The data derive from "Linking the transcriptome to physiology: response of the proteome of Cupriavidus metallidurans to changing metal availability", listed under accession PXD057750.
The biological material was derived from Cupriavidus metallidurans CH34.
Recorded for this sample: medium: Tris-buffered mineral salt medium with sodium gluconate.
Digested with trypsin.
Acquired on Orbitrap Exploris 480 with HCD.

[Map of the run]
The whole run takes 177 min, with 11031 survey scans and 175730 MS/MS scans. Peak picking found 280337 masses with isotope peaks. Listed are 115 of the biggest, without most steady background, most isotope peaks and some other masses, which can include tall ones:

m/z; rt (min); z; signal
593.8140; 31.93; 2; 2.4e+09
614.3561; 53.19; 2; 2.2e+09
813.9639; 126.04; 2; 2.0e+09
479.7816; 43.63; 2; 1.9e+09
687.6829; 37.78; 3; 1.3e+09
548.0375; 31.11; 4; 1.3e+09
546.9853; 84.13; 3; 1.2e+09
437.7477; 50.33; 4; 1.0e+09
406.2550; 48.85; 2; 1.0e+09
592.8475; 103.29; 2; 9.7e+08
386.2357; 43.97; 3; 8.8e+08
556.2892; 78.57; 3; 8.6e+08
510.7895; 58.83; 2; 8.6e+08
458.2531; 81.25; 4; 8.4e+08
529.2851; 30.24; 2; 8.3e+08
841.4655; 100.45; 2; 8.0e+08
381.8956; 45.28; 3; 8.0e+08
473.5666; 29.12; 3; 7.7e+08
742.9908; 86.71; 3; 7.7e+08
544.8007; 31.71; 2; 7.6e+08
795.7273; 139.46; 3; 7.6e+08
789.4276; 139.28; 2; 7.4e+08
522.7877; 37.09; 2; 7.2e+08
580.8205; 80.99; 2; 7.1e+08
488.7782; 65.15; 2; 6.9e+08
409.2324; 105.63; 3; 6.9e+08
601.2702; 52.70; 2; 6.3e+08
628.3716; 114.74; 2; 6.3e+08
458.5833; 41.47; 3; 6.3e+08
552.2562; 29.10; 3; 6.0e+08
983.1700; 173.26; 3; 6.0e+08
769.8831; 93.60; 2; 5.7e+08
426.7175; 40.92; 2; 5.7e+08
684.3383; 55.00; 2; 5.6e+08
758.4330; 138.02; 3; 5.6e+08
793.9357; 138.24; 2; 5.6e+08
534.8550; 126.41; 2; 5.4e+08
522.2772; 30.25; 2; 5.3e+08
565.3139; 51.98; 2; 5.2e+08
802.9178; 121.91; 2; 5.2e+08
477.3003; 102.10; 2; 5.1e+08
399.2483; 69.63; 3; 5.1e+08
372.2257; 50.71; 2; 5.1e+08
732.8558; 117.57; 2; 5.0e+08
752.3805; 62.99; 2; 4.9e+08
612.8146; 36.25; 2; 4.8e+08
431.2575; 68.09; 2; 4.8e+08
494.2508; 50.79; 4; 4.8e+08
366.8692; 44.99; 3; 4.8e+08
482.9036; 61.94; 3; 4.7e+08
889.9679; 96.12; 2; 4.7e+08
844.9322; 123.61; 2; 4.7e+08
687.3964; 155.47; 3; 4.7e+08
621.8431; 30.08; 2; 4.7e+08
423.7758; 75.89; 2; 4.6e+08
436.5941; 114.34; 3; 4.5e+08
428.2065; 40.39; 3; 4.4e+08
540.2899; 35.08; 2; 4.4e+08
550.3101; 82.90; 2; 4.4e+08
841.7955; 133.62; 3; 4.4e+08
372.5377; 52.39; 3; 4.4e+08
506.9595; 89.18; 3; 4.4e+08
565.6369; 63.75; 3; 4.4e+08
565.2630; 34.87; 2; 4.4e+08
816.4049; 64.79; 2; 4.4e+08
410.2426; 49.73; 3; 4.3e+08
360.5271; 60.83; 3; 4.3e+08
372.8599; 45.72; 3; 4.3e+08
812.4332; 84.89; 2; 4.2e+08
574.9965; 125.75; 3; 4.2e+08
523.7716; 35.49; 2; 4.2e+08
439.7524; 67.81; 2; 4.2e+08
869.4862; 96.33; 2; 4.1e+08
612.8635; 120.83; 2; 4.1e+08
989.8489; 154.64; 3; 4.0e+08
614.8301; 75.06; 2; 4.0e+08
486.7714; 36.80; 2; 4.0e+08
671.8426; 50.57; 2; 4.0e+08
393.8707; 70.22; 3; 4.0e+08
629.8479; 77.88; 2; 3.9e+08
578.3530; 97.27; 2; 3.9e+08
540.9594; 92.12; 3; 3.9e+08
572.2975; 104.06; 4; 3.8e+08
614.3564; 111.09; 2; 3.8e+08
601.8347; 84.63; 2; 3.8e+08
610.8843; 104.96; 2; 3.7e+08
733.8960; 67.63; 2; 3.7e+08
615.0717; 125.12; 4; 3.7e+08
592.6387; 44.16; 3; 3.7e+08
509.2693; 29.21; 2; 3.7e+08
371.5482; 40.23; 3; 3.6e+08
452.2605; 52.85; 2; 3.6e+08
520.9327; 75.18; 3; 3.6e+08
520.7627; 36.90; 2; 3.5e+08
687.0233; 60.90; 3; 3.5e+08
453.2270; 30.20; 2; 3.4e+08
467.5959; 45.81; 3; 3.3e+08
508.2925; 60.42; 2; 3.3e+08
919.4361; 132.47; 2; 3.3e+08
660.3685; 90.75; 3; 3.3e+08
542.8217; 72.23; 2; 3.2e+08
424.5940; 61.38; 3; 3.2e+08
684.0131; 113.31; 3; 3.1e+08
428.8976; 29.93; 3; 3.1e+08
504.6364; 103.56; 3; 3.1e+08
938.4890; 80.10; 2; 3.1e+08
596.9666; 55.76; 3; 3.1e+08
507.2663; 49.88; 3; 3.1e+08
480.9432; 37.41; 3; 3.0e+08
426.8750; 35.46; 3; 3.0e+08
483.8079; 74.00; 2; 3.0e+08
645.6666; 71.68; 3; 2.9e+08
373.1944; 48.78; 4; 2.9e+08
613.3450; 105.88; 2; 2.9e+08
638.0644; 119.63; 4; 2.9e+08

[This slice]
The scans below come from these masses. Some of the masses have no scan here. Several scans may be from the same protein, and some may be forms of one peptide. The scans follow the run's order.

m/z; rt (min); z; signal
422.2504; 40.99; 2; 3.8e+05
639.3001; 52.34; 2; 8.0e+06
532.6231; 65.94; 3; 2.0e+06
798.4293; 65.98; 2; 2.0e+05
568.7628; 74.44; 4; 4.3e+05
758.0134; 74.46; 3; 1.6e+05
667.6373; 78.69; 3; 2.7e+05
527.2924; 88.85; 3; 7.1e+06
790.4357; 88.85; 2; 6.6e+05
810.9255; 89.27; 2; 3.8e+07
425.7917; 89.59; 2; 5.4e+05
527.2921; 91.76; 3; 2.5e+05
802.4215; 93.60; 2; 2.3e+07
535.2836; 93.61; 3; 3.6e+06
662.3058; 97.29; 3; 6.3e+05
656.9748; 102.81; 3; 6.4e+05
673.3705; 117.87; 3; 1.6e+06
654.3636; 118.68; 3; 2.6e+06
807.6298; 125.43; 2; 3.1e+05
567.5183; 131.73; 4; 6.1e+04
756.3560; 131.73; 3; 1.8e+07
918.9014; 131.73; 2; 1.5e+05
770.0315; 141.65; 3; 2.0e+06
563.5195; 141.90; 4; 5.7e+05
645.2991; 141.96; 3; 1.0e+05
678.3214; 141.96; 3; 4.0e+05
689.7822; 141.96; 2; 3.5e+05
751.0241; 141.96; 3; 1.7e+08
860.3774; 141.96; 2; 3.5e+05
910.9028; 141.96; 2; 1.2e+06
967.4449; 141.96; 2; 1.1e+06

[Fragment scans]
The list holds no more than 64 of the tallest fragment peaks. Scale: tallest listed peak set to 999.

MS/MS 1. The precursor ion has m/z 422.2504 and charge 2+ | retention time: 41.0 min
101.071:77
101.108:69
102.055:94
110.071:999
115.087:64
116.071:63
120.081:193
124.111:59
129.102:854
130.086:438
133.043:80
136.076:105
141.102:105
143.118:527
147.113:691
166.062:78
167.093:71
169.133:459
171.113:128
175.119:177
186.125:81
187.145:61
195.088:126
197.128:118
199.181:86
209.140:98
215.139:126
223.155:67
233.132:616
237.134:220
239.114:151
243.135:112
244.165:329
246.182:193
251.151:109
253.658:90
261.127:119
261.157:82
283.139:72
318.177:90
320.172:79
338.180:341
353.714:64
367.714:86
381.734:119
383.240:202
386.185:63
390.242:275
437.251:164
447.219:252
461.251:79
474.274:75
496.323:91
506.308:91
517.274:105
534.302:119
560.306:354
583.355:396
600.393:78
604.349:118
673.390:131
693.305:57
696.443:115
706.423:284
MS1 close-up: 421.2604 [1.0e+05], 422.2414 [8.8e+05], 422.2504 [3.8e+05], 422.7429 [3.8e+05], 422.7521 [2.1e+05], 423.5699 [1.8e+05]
Peaks accounted for:
y1-H2O: 129.102
y1: 147.113
a2: 143.118
y1-NH3: 130.086
b6: 583.355
y5: 560.306
y4: 447.219
y6: 673.390
b2: 171.113
imm(E): 102.055
y3: 318.177
y2: 261.157
imm(K): 101.108
Likeliest peptide: GLILEGNK (very strong, 99%)

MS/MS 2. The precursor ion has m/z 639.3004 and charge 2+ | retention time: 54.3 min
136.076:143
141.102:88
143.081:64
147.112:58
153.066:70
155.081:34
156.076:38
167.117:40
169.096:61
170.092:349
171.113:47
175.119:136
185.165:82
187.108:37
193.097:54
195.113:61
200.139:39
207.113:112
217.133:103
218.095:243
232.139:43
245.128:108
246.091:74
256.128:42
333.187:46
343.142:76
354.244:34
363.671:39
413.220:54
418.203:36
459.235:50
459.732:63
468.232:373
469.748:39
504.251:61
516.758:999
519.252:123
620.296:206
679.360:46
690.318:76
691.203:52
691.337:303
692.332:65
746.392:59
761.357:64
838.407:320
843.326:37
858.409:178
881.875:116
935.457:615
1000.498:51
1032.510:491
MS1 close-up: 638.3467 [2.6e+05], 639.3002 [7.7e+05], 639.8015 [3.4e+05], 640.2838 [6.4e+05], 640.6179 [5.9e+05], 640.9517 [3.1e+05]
Peaks accounted for:
y10++: 516.758
y9: 935.457
y10: 1032.510
y9++: 468.232
y8: 838.407
y7: 691.337
a2: 218.095
y6: 620.296
y1: 175.119
y5: 519.252
int PF: 245.128
int PF-CO: 217.133
b3: 343.142
b2: 246.091
int PP: 195.113
int PPFA: 413.220
y3: 333.187
y2: 232.139
int PP-CO: 167.117
Likeliest peptide: NMPPFATGETGR (very strong, 99%)

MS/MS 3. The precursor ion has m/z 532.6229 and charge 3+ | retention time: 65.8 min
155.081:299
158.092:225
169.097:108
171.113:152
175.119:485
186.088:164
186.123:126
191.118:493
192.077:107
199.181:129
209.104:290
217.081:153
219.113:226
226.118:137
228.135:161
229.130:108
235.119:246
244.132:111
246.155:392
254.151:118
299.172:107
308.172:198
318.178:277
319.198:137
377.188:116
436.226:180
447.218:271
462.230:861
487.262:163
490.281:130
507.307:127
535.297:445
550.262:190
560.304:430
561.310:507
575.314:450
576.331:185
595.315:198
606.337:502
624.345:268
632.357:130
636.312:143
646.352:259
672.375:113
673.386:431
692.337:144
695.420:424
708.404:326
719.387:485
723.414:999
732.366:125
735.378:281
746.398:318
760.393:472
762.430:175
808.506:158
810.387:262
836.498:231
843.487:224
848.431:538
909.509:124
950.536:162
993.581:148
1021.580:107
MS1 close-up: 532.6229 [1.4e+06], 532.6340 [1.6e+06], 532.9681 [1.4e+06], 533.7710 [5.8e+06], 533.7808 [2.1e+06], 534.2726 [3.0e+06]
Compared with scan 1, this peptide measures about 752.36 Da heavier. The peaks in common include scan 1's y3, y4, y5 and y6.
Peaks accounted for:
b7: 606.337
b6: 535.297
y6: 673.386
y5: 560.304
b2: 209.104
y3: 318.178
y4: 447.218
b9: 810.387
y8: 843.487
b3: 308.172
b5: 436.226
y9-NH3++: 487.262
int VAG: 228.135
b8++: 377.188
y2-NH3: 244.132
int AGVA: 299.172
Likeliest peptide: AHVAGVAM[Oxidation]GLILEGNK (very strong, 99%)
Likely also present: AVERPAVINAISEAR/3 at m/z 532.63, with b2 171.113, y1 175.119, y2 246.155, y4 462.230, y5 575.314, b6 624.345, y6 646.352, b7 723.414, y7 760.393, b8 836.498, b9 950.536, b10 1021.580

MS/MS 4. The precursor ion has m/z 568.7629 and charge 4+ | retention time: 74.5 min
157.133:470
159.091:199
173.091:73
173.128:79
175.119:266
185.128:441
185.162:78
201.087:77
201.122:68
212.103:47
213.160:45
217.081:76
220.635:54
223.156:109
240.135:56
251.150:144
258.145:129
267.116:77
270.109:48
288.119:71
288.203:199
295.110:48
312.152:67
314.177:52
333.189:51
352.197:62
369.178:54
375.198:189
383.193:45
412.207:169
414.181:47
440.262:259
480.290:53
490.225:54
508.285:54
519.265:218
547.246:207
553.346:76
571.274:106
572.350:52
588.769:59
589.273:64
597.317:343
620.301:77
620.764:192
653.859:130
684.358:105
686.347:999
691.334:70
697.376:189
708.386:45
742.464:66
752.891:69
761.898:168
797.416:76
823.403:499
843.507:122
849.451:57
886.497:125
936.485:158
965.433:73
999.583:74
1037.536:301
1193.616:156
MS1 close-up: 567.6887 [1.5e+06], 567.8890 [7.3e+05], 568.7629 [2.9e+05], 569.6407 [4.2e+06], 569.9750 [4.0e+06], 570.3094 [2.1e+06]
Relative to scan 2, the neutral mass is about 994.44 Da heavier. The peaks in common include that scan's y1, y3, y6 and y7.
Peaks accounted for:
y1: 175.119
b8++: 547.246
b9++: 620.764
y6: 620.301
y7: 691.334
b7++: 490.225
y3: 333.189
b9+++: 414.181
Likeliest peptide: DRFM[Oxidation]LHYNM[Oxidation]PPFATGETGR (strong, 90%)

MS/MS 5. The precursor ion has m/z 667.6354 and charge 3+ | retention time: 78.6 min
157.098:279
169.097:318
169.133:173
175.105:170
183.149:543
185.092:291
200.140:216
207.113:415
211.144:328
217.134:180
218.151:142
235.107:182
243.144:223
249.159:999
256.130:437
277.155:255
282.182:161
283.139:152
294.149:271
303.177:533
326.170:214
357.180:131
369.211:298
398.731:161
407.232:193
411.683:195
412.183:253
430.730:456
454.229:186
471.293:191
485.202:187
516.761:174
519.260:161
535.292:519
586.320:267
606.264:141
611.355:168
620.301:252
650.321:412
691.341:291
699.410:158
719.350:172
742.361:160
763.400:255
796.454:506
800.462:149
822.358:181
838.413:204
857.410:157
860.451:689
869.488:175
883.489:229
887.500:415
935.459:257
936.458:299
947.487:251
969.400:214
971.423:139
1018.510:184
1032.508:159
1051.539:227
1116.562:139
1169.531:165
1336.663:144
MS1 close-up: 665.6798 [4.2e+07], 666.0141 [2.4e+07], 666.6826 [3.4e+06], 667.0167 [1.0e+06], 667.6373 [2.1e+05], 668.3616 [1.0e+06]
Relative to scan 4, this peptide measures about 271.14 Da lighter. The peaks in common include scan 4's y6 and y7. Moved by the same mass, divided by the ion's charge: that scan's b8++ to 411.683 (b6++ here), b9++ to 485.202 (b7++ here).
Peaks accounted for:
y9 isotope: 936.458
y7: 691.341
y9: 935.459
y6: 620.301
b7: 969.400
y8: 838.413
b6++: 411.683
b7++: 485.202
b6: 822.358
y10++: 516.761
y5: 519.260
y10: 1032.508
Likeliest peptide: FM[Oxidation]LHYNM[Oxidation]PPFATGETGR (strong, 90%)
Likely also present: YINKPLASPASPLDGALM[Oxidation]K/3 at m/z 668.03, with b2 277.155, y2 294.149, y3 407.232, y5 535.292, y6 650.321, y7 763.400, b7 800.462, y8 860.451, b8 887.500, y9 947.487

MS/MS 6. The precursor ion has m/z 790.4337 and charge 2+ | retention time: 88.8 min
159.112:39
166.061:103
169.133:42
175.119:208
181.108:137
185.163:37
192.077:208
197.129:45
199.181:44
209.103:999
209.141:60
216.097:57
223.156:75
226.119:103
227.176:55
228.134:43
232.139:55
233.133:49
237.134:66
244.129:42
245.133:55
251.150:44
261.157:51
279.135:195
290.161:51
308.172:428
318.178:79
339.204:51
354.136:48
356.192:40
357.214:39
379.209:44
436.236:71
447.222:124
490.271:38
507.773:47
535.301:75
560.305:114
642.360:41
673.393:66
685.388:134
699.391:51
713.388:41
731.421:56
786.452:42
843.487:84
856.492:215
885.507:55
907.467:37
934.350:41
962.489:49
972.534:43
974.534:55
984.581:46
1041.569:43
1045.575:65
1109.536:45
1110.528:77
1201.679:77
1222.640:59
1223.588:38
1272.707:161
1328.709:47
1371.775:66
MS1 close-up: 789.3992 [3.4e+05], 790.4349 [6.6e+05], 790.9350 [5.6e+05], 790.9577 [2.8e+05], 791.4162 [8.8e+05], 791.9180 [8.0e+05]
Relative to scan 3, the neutral mass is about 15.99 Da lighter. The peaks in common include scan 3's b3, b5, b6, y3, y4, y5, y6 and y8.
Peaks accounted for:
b2: 209.103
b3: 308.172
y13: 1272.707
a2: 181.108
y4: 447.222
y5: 560.305
y8: 843.487
y3: 318.178
y12: 1201.679
b6: 535.301
b5: 436.236
y14: 1371.775
int HV: 237.134
y6: 673.393
y10: 1045.575
int HV-CO: 209.141
y9: 974.534
int LI: 227.176
y2: 261.157
b3-H2O: 290.161
int LI-CO: 199.181
b4: 379.209
int VAG: 228.134
y2-NH3: 244.129
b10: 907.467
Likeliest peptide: AHVAGVAMGLILEGNK (very strong, 99%)

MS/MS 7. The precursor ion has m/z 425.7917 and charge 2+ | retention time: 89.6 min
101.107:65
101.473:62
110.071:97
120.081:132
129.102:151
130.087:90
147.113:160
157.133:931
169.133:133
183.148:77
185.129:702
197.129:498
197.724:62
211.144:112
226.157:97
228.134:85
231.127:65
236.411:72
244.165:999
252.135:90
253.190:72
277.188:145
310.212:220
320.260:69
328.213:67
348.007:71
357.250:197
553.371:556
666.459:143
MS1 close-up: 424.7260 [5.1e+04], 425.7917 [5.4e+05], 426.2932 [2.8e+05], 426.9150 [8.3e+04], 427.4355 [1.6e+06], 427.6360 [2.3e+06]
Peaks accounted for:
y2: 244.165
a2: 157.133
b2: 185.129
y5: 553.371
int PV: 197.129
int IPV: 310.212
y3: 357.250
y1: 147.113
y1-H2O: 129.102
y5++: 277.188
y6: 666.459
int PV-CO: 169.133
int IP: 211.144
y2-H2O: 226.157
y1-NH3: 130.087
int IP-CO: 183.148
imm(K): 101.107
Likeliest peptide: ALIPVLPK (very strong, 98%)

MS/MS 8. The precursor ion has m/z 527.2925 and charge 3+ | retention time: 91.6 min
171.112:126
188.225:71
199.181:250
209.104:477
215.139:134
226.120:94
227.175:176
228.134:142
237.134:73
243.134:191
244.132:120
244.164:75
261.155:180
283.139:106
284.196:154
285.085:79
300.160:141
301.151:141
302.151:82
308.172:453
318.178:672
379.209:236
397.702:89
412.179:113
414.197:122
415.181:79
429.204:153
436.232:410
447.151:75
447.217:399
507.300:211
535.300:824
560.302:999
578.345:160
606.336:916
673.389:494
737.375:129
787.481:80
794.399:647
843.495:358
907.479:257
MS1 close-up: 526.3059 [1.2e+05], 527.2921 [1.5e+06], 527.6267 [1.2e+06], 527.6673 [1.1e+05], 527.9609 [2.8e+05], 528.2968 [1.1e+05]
The same neutral mass as scan 6, in a different charge state, but 3 min later. Recurring here: scan 6's b6, b10, y2, y3, y4, y5, y6 and y8.
Peaks accounted for:
y5: 560.302
b7: 606.336
b6: 535.300
y3: 318.178
b9: 794.399
y6: 673.389
b2: 209.104
b3: 308.172
b5: 436.232
y4: 447.217
y8: 843.495
b10: 907.479
int LI-CO: 199.181
b4: 379.209
a6: 507.300
int LE: 243.134
y2: 261.155
int LI: 227.175
a7: 578.345
int GLI: 284.196
y4-H2O: 429.204
int VAG: 228.134
y3-NH3: 301.151
int LE-CO: 215.139
b8: 737.375
int VA: 171.112
int LEGN: 414.197
y2-NH3: 244.132
b9++: 397.702
int VAM: 302.151
int HV: 237.134
Likeliest peptide: AHVAGVAMGLILEGNK (very strong, 99%)

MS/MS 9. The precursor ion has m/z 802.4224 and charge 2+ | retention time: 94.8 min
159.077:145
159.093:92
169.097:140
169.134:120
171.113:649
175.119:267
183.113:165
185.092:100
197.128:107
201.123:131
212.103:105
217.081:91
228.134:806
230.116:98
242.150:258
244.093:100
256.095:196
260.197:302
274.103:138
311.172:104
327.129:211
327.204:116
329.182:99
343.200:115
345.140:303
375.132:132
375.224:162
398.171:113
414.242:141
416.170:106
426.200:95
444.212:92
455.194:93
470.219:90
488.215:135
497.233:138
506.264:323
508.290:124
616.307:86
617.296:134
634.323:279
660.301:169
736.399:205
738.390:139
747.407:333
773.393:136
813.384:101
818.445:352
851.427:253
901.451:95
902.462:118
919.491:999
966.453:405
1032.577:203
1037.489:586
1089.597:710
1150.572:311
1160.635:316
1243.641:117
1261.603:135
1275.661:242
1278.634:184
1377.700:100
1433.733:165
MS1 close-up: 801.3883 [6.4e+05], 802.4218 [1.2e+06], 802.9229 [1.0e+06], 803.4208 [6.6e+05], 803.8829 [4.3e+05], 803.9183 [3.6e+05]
Peaks accounted for:
y8: 919.491
b3: 228.134
y10: 1089.597
b2: 171.113
y7: 818.445
y6: 747.407
y4: 506.264
y11: 1160.635
int AGTD: 345.140
y2: 260.197
y5: 634.323
int LQ: 242.150
y12: 1275.661
y9: 1032.577
int GTD-H2O: 256.095
y14: 1433.733
y3: 375.224
int GT: 159.077
int GTD: 274.103
b6-H2O: 497.233
int LQMD: 488.215
y5-NH3: 617.296
int QMD: 375.132
y8-NH3: 902.462
int AGIT: 343.200
int AGT-H2O: 212.103
b4-H2O: 311.172
int DAG: 244.093
b4: 329.182
int AGT: 230.116
b5-H2O: 426.200
b5: 444.212
int TD: 217.081
y5-H2O: 616.307
Likeliest peptide: VAGTDAGITALQMDIK (very strong, 99%)

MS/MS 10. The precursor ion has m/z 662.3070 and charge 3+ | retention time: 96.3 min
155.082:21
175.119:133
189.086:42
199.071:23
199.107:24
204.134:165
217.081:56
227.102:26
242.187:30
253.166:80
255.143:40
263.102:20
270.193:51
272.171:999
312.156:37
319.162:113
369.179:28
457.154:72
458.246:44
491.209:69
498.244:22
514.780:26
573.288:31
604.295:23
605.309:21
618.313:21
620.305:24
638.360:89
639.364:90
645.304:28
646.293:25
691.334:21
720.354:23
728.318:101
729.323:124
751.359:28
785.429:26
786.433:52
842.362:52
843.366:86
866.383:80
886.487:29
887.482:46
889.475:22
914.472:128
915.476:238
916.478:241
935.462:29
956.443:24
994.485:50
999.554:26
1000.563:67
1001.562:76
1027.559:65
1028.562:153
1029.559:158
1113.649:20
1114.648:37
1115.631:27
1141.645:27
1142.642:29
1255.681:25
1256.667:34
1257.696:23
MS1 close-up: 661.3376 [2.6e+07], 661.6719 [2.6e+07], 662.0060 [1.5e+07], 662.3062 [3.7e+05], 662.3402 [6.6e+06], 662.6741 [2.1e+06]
Against scan 5, this peptide measures about 15.99 Da lighter. Recurring here: scan 5's y6, y7 and y9.
Peaks accounted for:
y1: 175.119
y9: 935.462
y6: 620.305
y7: 691.334
Likeliest peptide: FMLHYNM[Oxidation]PPFATGETGR (moderate, 65%); FM[Oxidation]LHYNMPPFATGETGR (very weak, 25%)
These differ only in where the modification sits.
Likely also present: LRPGVDFELINPEDDPR/3 at m/z 661.34, with b2 270.193, y2 272.171, b6 638.360, y6 728.318, b7 785.429, y7 842.362, b8 914.472, b9 1027.559

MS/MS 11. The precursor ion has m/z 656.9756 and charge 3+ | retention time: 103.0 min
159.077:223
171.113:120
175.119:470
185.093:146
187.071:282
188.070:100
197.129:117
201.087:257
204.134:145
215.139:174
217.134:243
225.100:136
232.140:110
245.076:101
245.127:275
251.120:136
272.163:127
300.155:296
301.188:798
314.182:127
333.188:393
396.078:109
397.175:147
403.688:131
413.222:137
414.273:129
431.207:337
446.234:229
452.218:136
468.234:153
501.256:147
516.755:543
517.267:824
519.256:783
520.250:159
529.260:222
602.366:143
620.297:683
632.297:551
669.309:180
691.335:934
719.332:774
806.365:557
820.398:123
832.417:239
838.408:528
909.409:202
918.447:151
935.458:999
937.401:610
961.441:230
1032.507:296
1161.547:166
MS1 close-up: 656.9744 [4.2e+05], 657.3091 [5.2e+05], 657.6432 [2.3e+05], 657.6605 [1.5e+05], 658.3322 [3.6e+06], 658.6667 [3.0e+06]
Against scan 5, this peptide measures about 31.98 Da lighter. Recurring here: that scan's y5, y6, y7, y8, y9, y10 and y10++. Moved by the same mass: scan 5's b7 to 937.401.
Peaks accounted for:
y9: 935.458
y7: 691.335
y5: 519.256
y6: 620.297
b7: 937.401
b6: 806.365
y10++: 516.755
y8: 838.408
y1: 175.119
y3: 333.188
y10: 1032.507
int GE: 187.071
int PF: 245.127
int PF-CO: 217.134
int TG: 159.077
b4: 529.260
a7: 909.409
y9++: 468.234
a2: 251.120
b6++: 403.688
y8-H2O: 820.398
y2: 232.140
Likeliest peptide: FMLHYNMPPFATGETGR (very strong, 99%)

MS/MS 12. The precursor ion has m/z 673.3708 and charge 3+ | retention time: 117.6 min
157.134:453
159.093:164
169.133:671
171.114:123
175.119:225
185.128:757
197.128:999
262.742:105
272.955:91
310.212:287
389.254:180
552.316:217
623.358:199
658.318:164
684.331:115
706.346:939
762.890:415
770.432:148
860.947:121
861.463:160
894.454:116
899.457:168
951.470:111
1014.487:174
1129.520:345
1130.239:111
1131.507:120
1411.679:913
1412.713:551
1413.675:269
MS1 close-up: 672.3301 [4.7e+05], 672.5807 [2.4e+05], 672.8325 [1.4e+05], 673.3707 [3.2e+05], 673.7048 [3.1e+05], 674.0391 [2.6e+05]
Against scan 7, this peptide measures about 1167.52 Da heavier. The peaks in common include scan 7's b2. Moved by the same mass, divided by the ion's charge: scan 7's y2 to 1411.679 (y11 here), y5++ to 860.947 (y14++ here).
Peaks accounted for:
int PV: 197.128
y11++: 706.346
y11: 1411.679
b2: 185.128
int PV-CO: 169.133
a2: 157.134
y12++: 762.890
y9: 1129.520
int IPV: 310.212
y1: 175.119
y4: 552.316
y5: 623.358
y3: 389.254
y8: 1014.487
y7: 899.457
y6: 770.432
y14++: 860.947
Likeliest peptide: ALIPVLPK[Carbamidomethyl]DDEFAYTIR (moderate, 75%)

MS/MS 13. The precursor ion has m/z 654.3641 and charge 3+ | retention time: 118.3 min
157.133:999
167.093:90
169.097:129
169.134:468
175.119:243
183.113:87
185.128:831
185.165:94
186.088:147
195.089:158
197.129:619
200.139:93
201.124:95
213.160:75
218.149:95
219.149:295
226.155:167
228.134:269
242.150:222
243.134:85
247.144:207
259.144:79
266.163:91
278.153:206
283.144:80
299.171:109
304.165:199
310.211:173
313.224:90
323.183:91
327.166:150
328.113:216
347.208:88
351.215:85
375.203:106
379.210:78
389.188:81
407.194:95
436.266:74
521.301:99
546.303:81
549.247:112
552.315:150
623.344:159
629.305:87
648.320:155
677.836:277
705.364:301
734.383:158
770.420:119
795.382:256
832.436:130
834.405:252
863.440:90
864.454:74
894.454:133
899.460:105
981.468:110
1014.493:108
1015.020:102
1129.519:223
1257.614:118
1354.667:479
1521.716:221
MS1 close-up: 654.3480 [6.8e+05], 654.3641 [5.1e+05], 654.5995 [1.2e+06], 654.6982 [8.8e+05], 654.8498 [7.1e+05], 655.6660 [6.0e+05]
Compared with scan 7, this peptide measures about 1110.50 Da heavier. Shared peaks include scan 7's b2. Moved by the same mass, divided by the ion's charge: scan 7's y1 to 1257.614 (y10 here), y2 to 1354.667 (y11 here), y5++ to 832.436 (y14++ here).
Peaks accounted for:
a2: 157.133
b2: 185.128
y11: 1354.667
y11++: 677.836
y1: 175.119
y9: 1129.519
int IPV: 310.211
y5: 623.344
y12++: 734.383
y4: 552.315
y14++: 832.436
y6: 770.420
y10: 1257.614
y8: 1014.493
y7: 899.460
y10++: 629.305
Likeliest peptide: ALIPVLPKDDEFAYTIR (very strong, 99%)
Likely also present: LAGVFVAIGHKPNTDLFEGQLEMK/4 at m/z 654.35, with b3 242.150, y2 278.153, y3 407.194, y6 705.364, y7 834.405, y8 981.468

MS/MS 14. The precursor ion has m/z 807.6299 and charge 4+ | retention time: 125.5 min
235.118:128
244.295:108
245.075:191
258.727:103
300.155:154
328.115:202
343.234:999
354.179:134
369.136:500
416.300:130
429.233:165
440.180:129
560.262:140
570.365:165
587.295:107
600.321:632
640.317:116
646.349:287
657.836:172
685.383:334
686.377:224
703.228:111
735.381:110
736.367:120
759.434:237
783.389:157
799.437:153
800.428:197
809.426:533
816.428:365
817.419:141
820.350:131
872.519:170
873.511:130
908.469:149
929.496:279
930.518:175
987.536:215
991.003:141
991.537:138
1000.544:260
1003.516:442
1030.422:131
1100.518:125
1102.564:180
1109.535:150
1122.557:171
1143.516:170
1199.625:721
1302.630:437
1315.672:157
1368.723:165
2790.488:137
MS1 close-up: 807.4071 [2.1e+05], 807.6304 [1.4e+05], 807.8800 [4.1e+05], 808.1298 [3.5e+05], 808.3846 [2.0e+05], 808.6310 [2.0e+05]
Peaks accounted for:
y3: 343.234
y8: 816.428
y7: 685.383
y9: 929.496
y10: 1000.544
b4: 429.233
y6: 570.365
b11-H2O: 1100.518
Likeliest peptide: LVSEITESN[Deamidated]GSSSMASVC[Carbamidomethyl]GGC[Carbamidomethyl]LALMDAGVPVK (weak, 60%)

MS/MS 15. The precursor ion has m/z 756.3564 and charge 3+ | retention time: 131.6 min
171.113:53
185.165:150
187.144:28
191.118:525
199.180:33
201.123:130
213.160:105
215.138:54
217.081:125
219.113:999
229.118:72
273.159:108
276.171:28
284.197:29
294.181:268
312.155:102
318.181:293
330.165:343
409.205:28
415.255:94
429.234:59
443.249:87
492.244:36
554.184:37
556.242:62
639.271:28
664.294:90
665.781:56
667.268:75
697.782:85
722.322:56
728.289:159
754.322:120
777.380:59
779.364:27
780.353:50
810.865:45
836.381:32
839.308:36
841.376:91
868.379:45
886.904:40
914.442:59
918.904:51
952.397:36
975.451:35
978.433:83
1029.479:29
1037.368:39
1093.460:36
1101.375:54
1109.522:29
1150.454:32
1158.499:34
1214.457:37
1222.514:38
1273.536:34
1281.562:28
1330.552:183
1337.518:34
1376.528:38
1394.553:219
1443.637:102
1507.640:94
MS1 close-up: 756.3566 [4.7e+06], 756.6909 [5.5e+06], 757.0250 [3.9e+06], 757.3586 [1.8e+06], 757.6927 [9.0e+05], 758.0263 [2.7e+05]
Peaks accounted for:
b2: 219.113
a2: 191.118
int LTD: 330.165
b3: 318.181
y2: 294.181
y12: 1394.553
y12-CH4SO: 1330.552
y6: 728.289
int VL-CO: 185.165
int DI-CO: 201.123
int TD: 217.081
y13++: 754.322
int VL: 213.160
int LTD-H2O: 312.155
y13-CH4SO: 1443.637
y13: 1507.640
y7: 841.376
y6-CH4SO: 664.294
int LTDI: 443.249
y12++: 697.782
y8: 978.433
int DI: 229.118
y4: 556.242
int VLTD: 429.234
y7-CH4SO: 777.380
y8-CH4SO: 914.442
y12-CH4SO++: 665.781
y13-CH4SO++: 722.322
int LT: 215.138
int AV: 171.113
y16++: 918.904
y14++: 810.865
y15++: 868.379
y16-CH4SO++: 886.904
y10: 1222.514
y12-H2O: 1376.528
y4-CH4SO: 492.244
y9: 1093.460
y17++: 975.451
y11: 1337.518
y10-CH4SO: 1158.499
y11-CH4SO: 1273.536
y15-CH4SO++: 836.381
int AVL: 284.197
y2-H2O: 276.171
y3: 409.205
int LT-CO: 187.144
Likeliest peptide: FAVLTDILGDEDHLGDM[Oxidation]DFK (very strong, 99%)

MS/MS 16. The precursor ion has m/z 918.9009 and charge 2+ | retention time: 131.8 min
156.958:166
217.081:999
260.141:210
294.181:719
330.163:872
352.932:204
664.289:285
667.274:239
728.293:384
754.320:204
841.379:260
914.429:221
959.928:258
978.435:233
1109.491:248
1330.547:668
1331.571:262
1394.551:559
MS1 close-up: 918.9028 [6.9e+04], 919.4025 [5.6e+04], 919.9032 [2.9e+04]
Relative to scan 15, this peptide measures about 430.26 Da lighter. The two peak together, so the shorter may have broken off the longer in the ion source. The peaks in common include scan 15's y2, y6, y7, y8, y12 and y13++.
Peaks accounted for:
b2: 217.081
b3: 330.163
y2: 294.181
y12-CH4SO: 1330.547
y12: 1394.551
y6: 728.293
y6-CH4SO: 664.289
y7: 841.379
y8: 978.435
y8-CH4SO: 914.429
y13++: 754.320
Likeliest peptide: TDILGDEDHLGDM[Oxidation]DFK (strong, 90%)

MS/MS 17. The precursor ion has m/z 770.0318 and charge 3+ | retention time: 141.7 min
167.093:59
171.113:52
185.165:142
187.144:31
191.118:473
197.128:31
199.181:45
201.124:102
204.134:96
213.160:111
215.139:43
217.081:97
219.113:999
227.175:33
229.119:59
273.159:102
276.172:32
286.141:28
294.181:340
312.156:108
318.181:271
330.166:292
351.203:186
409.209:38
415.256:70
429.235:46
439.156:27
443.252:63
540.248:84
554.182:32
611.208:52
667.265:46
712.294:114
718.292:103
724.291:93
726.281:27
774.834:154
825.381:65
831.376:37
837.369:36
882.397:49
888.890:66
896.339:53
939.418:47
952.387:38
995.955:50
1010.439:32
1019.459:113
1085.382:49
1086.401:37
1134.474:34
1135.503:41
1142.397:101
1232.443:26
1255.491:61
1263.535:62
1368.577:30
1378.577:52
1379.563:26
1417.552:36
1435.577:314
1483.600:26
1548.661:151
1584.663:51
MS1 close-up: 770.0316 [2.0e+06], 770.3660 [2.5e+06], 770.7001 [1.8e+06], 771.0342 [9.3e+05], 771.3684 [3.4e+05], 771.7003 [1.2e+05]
Against scan 15, this peptide measures about 41.03 Da heavier. Recurring here: scan 15's b2, b3, y2 and y3. Moved by the same mass, divided by the ion's charge: scan 15's y8 to 1019.459, y10 to 1263.535, y12 to 1435.577, y12++ to 718.292, y13 to 1548.661.
Peaks accounted for:
b2: 219.113
a2: 191.118
y2: 294.181
y12: 1435.577
int LTD: 330.166
b3: 318.181
y13++: 774.834
y13: 1548.661
int VL-CO: 185.165
y6: 712.294
y8: 1019.459
int VL: 213.160
int LTD-H2O: 312.156
y12++: 718.292
int DI-CO: 201.124
int TD: 217.081
y4: 540.248
y15++: 888.890
y7: 825.381
int LTDI: 443.252
y10: 1263.535
int DI: 229.119
int AV: 171.113
y17++: 995.955
y16++: 939.418
int VLTD: 429.235
int IL-CO: 199.181
int LT: 215.139
y3: 409.209
y14++: 831.376
int IL: 227.175
int DEDH[Carbamidomethyl]: 554.182
y2-H2O: 276.172
int LT-CO: 187.144
int LT-H2O: 197.128
int LGD: 286.141
int EDH[Carbamidomethyl]: 439.156
Likeliest peptide: FAVLTDILGDEDH[Carbamidomethyl]LGDMDFK (moderate, 70%)

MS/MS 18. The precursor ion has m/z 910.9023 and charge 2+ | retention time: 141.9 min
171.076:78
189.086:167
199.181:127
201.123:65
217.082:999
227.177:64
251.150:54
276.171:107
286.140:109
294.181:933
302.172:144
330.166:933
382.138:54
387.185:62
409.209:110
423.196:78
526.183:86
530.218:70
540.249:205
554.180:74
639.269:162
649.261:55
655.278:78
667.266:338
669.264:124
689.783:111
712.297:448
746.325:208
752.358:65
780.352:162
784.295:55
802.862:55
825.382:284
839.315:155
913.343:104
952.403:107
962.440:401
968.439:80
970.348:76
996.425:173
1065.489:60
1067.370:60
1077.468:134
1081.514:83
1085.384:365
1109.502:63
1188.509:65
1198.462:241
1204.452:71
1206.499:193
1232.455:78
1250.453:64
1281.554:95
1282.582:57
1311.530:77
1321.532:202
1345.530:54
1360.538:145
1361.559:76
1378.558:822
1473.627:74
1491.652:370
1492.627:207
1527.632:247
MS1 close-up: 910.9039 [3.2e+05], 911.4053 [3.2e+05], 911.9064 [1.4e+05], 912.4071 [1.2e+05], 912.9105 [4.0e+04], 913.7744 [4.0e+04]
Relative to scan 16, this peptide measures about 16.00 Da lighter. The peaks in common include that scan's b2, b3 and y2. Shifted by that mass, divided by the ion's charge: that scan's y6 to 712.297, y7 to 825.382, y8 to 962.440, y12 to 1378.558, y13++ to 746.325.
Peaks accounted for:
b2: 217.082
y2: 294.181
b3: 330.166
y12: 1378.558
y6: 712.297
y8: 962.440
y13: 1491.652
y7: 825.382
b14: 1527.632
y13++: 746.325
y4: 540.249
y11: 1321.532
y10: 1206.499
b9: 996.425
a2: 189.086
y12-H2O: 1360.538
a3: 302.172
y9: 1077.468
int IL-CO: 199.181
y12++: 689.783
y3: 409.209
int LGD: 286.140
y2-H2O: 276.171
b12: 1281.554
a10: 1081.514
a9: 968.439
y5: 655.278
int DHLG: 423.196
y13-H2O: 1473.627
y10-H2O: 1188.509
int IL: 227.177
b10: 1109.502
y14++: 802.862
int EDH: 382.138
int HL: 251.150
Likeliest peptide: TDILGDEDHLGDMDFK (very strong, 99%)

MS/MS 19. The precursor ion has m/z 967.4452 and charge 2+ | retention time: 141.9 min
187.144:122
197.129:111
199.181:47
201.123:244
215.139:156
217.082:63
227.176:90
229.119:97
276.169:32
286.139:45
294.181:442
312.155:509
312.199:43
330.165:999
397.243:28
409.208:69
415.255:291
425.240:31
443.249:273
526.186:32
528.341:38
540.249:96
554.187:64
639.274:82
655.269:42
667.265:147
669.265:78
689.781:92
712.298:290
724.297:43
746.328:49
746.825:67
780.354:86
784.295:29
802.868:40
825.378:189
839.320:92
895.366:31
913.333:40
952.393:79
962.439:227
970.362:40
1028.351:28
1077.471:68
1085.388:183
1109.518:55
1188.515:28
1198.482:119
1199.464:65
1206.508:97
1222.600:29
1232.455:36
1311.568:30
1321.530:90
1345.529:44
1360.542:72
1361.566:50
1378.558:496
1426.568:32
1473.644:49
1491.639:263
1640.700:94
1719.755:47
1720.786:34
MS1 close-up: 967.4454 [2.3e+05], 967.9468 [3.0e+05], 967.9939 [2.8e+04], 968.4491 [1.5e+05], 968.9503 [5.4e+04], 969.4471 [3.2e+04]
Compared with scan 18, this peptide measures about 113.09 Da heavier. The two peak together, so the shorter may have broken off the longer in the ion source. Recurring here: scan 18's y9, y10, y11, y12, y12++, y13, y13++ and y14++. Shifted by that mass: that scan's b2 to 330.165 (b3 here), b3 to 443.249 (b4 here), b9 to 1109.518 (b10 here), b10 to 1222.600 (b11 here), b14 to 1640.700 (b15 here).
Peaks accounted for:
b3: 330.165
b3-H2O: 312.155
y12: 1378.558
y2: 294.181
a4: 415.255
y6: 712.298
b4: 443.249
y13: 1491.639
int DI-CO: 201.123
y8: 962.439
y7: 825.378
b2: 215.139
a2: 187.144
b2-H2O: 197.129
y10: 1206.508
int DI: 229.119
y4: 540.249
b15: 1640.700
y12++: 689.781
int IL: 227.176
y11: 1321.530
y12-H2O: 1360.542
y3: 409.208
y9: 1077.471
y13++ isotope: 746.825
int TD: 217.082
b10: 1109.518
y13-H2O: 1473.644
y13++: 746.328
int IL-CO: 199.181
y15: 1719.755
int LGD: 286.139
y5: 655.269
y14++: 802.868
y2-H2O: 276.169
b4-H2O: 425.240
b11: 1222.600
Likeliest peptide: LTDILGDEDHLGDMDFK (very strong, 99%)

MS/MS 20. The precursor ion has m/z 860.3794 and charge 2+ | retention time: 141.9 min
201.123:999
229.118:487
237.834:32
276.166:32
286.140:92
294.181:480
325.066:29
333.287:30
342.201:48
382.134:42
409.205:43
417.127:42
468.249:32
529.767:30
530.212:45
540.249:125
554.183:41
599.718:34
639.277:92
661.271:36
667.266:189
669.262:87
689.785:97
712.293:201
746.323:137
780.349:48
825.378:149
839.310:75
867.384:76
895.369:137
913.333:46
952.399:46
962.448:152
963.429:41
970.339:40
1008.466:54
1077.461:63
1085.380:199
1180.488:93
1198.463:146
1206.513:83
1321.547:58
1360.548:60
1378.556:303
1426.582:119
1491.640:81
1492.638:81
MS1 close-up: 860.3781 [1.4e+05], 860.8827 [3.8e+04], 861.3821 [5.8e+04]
Relative to scan 18, this peptide measures about 101.05 Da lighter. The two peak together, so the shorter may have broken off the longer in the ion source. Shared peaks include scan 18's y8, y9, y10, y11, y12, y12++, y13 and y13++. Shifted by that mass: scan 18's b3 to 229.118 (b2 here), b9 to 895.369 (b8 here), b10 to 1008.466 (b9 here), b12 to 1180.488 (b11 here), b14 to 1426.582 (b13 here).
Peaks accounted for:
a2: 201.123
b2: 229.118
y2: 294.181
y12: 1378.556
y6: 712.293
y8: 962.448
y7: 825.378
y13++: 746.323
b8: 895.369
y4: 540.249
b13: 1426.582
y12++: 689.785
b11: 1180.488
int LGD: 286.140
y10: 1206.513
y13 isotope: 1492.638
y13: 1491.640
a8: 867.384
y9: 1077.461
y12-H2O: 1360.548
y11: 1321.547
b9: 1008.466
b3: 342.201
y3: 409.205
int EDH: 382.134
int GDED: 417.127
y11++: 661.271
Likeliest peptide: DILGDEDHLGDMDFK (very strong, 99%)

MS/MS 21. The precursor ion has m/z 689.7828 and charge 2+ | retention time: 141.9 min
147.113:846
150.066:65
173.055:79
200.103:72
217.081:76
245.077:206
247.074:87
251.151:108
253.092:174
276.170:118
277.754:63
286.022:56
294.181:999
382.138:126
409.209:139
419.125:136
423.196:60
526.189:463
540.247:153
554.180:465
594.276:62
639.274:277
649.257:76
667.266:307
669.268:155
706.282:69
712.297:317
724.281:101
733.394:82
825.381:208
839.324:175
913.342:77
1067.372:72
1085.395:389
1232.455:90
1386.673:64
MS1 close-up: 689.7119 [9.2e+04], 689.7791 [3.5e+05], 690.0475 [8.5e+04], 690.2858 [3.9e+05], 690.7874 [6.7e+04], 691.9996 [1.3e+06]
Compared with scan 20, the neutral mass is about 341.19 Da lighter. The two peak together, so the shorter may have broken off the longer in the ion source. Recurring here: that scan's y2, y3, y4, y6 and y7. Moved by the same mass: scan 20's b8 to 554.180 (b5 here), b9 to 667.266 (b6 here), b13 to 1085.395 (b10 here).
Peaks accounted for:
y2: 294.181
y1: 147.113
b5: 554.180
a5: 526.189
b10: 1085.395
y6: 712.297
b6: 667.266
a6: 639.274
y7: 825.381
int DE: 245.077
b8: 839.324
int DH: 253.092
y4: 540.247
y3: 409.209
int GDMD: 419.125
int EDH: 382.138
y2-H2O: 276.170
int HL: 251.151
b7: 724.281
b11: 1232.455
int DM: 247.074
b2: 173.055
int DE-CO: 217.081
b6-H2O: 649.257
b10-H2O: 1067.372
b7-H2O: 706.282
int DHLG: 423.196
Likeliest peptide: GDEDHLGDMDFK (very strong, 99%)

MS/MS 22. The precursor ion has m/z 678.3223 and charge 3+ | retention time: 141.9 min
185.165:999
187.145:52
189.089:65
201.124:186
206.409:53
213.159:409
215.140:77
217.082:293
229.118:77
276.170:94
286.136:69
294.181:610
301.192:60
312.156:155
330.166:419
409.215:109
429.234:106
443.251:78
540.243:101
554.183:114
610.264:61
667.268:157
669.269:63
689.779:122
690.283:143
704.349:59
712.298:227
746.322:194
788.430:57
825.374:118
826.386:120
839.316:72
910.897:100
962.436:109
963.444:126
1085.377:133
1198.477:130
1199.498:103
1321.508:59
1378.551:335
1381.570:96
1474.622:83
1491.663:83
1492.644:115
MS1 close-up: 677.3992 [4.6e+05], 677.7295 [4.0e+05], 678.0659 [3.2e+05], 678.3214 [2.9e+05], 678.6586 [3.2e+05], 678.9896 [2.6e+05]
Against scan 19, the neutral mass is about 99.07 Da heavier. The two peak together, so the shorter may have broken off the longer in the ion source. Shared peaks include that scan's y2, y4, y6, y7, y8, y12, y12++ and y13++. Shifted by that mass: that scan's b3 to 429.234 (b4 here).
Peaks accounted for:
a2: 185.165
y2: 294.181
int LTD: 330.166
b2: 213.159
y12: 1378.551
int TD: 217.082
y6: 712.298
y13++: 746.322
int DI-CO: 201.124
int LTD-H2O: 312.156
y12++ isotope: 690.283
y8 isotope: 963.444
y12++: 689.779
y7: 825.374
y8: 962.436
b4: 429.234
y4: 540.243
y16++: 910.897
y2-H2O: 276.170
y13-NH3: 1474.622
int LTDI: 443.251
int LT: 215.140
int DI: 229.118
int LT-CO: 187.145
Likeliest peptide: VLTDILGDEDHLGDMDFK (very strong, 99%)

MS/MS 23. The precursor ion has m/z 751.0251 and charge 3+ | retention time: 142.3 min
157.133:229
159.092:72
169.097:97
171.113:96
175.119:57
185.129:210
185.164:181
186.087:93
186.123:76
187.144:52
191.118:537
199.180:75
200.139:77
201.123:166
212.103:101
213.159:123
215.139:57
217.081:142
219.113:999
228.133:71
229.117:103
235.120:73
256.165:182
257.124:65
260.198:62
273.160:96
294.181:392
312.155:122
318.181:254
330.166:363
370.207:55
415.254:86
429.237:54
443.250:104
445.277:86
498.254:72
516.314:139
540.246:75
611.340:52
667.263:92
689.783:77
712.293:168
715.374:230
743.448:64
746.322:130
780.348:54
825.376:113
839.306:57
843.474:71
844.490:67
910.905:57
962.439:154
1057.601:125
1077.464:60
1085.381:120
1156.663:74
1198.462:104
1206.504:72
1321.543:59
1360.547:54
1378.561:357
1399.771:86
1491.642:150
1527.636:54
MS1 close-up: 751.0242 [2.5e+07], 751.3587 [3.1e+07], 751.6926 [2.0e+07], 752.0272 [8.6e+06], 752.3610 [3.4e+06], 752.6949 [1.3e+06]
Against scan 15, the neutral mass is about 15.99 Da lighter. Shared peaks include that scan's b2, b3 and y2. Moved by the same mass: scan 15's y4 to 540.246, y6 to 712.293, y7 to 825.376, y8 to 962.439, y9 to 1077.464.
Peaks accounted for:
b2: 219.113
a2: 191.118
y2: 294.181
int LTD: 330.166
y12: 1378.561
b3: 318.181
int VL-CO: 185.164
y6: 712.293
int DI-CO: 201.123
y8: 962.439
y13: 1491.642
int TD: 217.081
y13++: 746.322
int VL: 213.159
int LTD-H2O: 312.155
y7: 825.376
int LTDI: 443.250
int DI: 229.117
int AV: 171.113
y12++: 689.783
y4: 540.246
y10: 1206.504
y9: 1077.464
y11: 1321.543
int LT: 215.139
y16++: 910.905
int VLTD: 429.237
y12-H2O: 1360.547
int LT-CO: 187.144
Likeliest peptide: FAVLTDILGDEDHLGDMDFK (very strong, 99%)
Likely also present: AIAILQQIGWVTLKPGTDAVR/3 at m/z 750.77, with y1 175.119, b2 185.129, b3 256.165, y7 715.374, y10 1057.601, y11 1156.663, y13 1399.771

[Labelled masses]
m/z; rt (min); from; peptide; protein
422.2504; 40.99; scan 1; GLILEGNK; pnp
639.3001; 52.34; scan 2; NMPPFATGETGR; pnp
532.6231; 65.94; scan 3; AHVAGVAM[Oxidation]GLILEGNK; pnp
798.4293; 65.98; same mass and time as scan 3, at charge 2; AHVAGVAM[Oxidation]GLILEGNK; pnp
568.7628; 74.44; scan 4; DRFM[Oxidation]LHYNM[Oxidation]PPFATGETGR; pnp
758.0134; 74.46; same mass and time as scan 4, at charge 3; DRFM[Oxidation]LHYNM[Oxidation]PPFATGETGR; pnp
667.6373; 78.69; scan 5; FM[Oxidation]LHYNM[Oxidation]PPFATGETGR; pnp
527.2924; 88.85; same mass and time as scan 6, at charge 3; AHVAGVAMGLILEGNK; pnp
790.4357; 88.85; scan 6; AHVAGVAMGLILEGNK; pnp
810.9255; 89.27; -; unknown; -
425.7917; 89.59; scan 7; ALIPVLPK; pnp
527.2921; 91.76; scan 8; AHVAGVAMGLILEGNK; pnp
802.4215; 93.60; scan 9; VAGTDAGITALQMDIK; pnp
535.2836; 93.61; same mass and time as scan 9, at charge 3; VAGTDAGITALQMDIK; pnp
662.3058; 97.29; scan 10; FMLHYNM[Oxidation]PPFATGETGR (site uncertain); pnp
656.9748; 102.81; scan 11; FMLHYNMPPFATGETGR; pnp
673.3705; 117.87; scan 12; ALIPVLPK[Carbamidomethyl]DDEFAYTIR (uncertain); pnp, if the peptide is right
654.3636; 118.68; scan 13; ALIPVLPKDDEFAYTIR; pnp
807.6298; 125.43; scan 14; LVSEITESN[Deamidated]GSSSMASVC[Carbamidomethyl]GGC[Carbamidomethyl]LALMDAGVPVK (uncertain); pnp, if the peptide is right
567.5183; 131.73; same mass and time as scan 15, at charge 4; FAVLTDILGDEDHLGDM[Oxidation]DFK; pnp
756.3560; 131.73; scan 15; FAVLTDILGDEDHLGDM[Oxidation]DFK; pnp
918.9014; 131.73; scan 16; TDILGDEDHLGDM[Oxidation]DFK; pnp
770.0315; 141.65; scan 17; FAVLTDILGDEDH[Carbamidomethyl]LGDMDFK (uncertain); pnp, if the peptide is right
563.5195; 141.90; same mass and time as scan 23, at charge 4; FAVLTDILGDEDHLGDMDFK; pnp
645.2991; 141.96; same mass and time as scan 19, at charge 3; LTDILGDEDHLGDMDFK; pnp
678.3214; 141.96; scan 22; VLTDILGDEDHLGDMDFK; pnp
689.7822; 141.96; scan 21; GDEDHLGDMDFK; pnp
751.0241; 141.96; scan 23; FAVLTDILGDEDHLGDMDFK; pnp
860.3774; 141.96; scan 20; DILGDEDHLGDMDFK; pnp
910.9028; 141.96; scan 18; TDILGDEDHLGDMDFK; pnp
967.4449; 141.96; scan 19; LTDILGDEDHLGDMDFK; pnp

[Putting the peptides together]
- Scans 1, 2, 3, 4, 5, 6, 7, 8, 9, 10, 11, 13, 15, 16, 18, 19, 20, 21, 22 and 23: 14 peptides of Polyribonucleotide nucleotidyltransferase (pnp, Q1LPW7). These scans cover residues 376-394, 412-428 and 461-512 of its 725 residues. Scans 12, 14 and 17 may belong here too.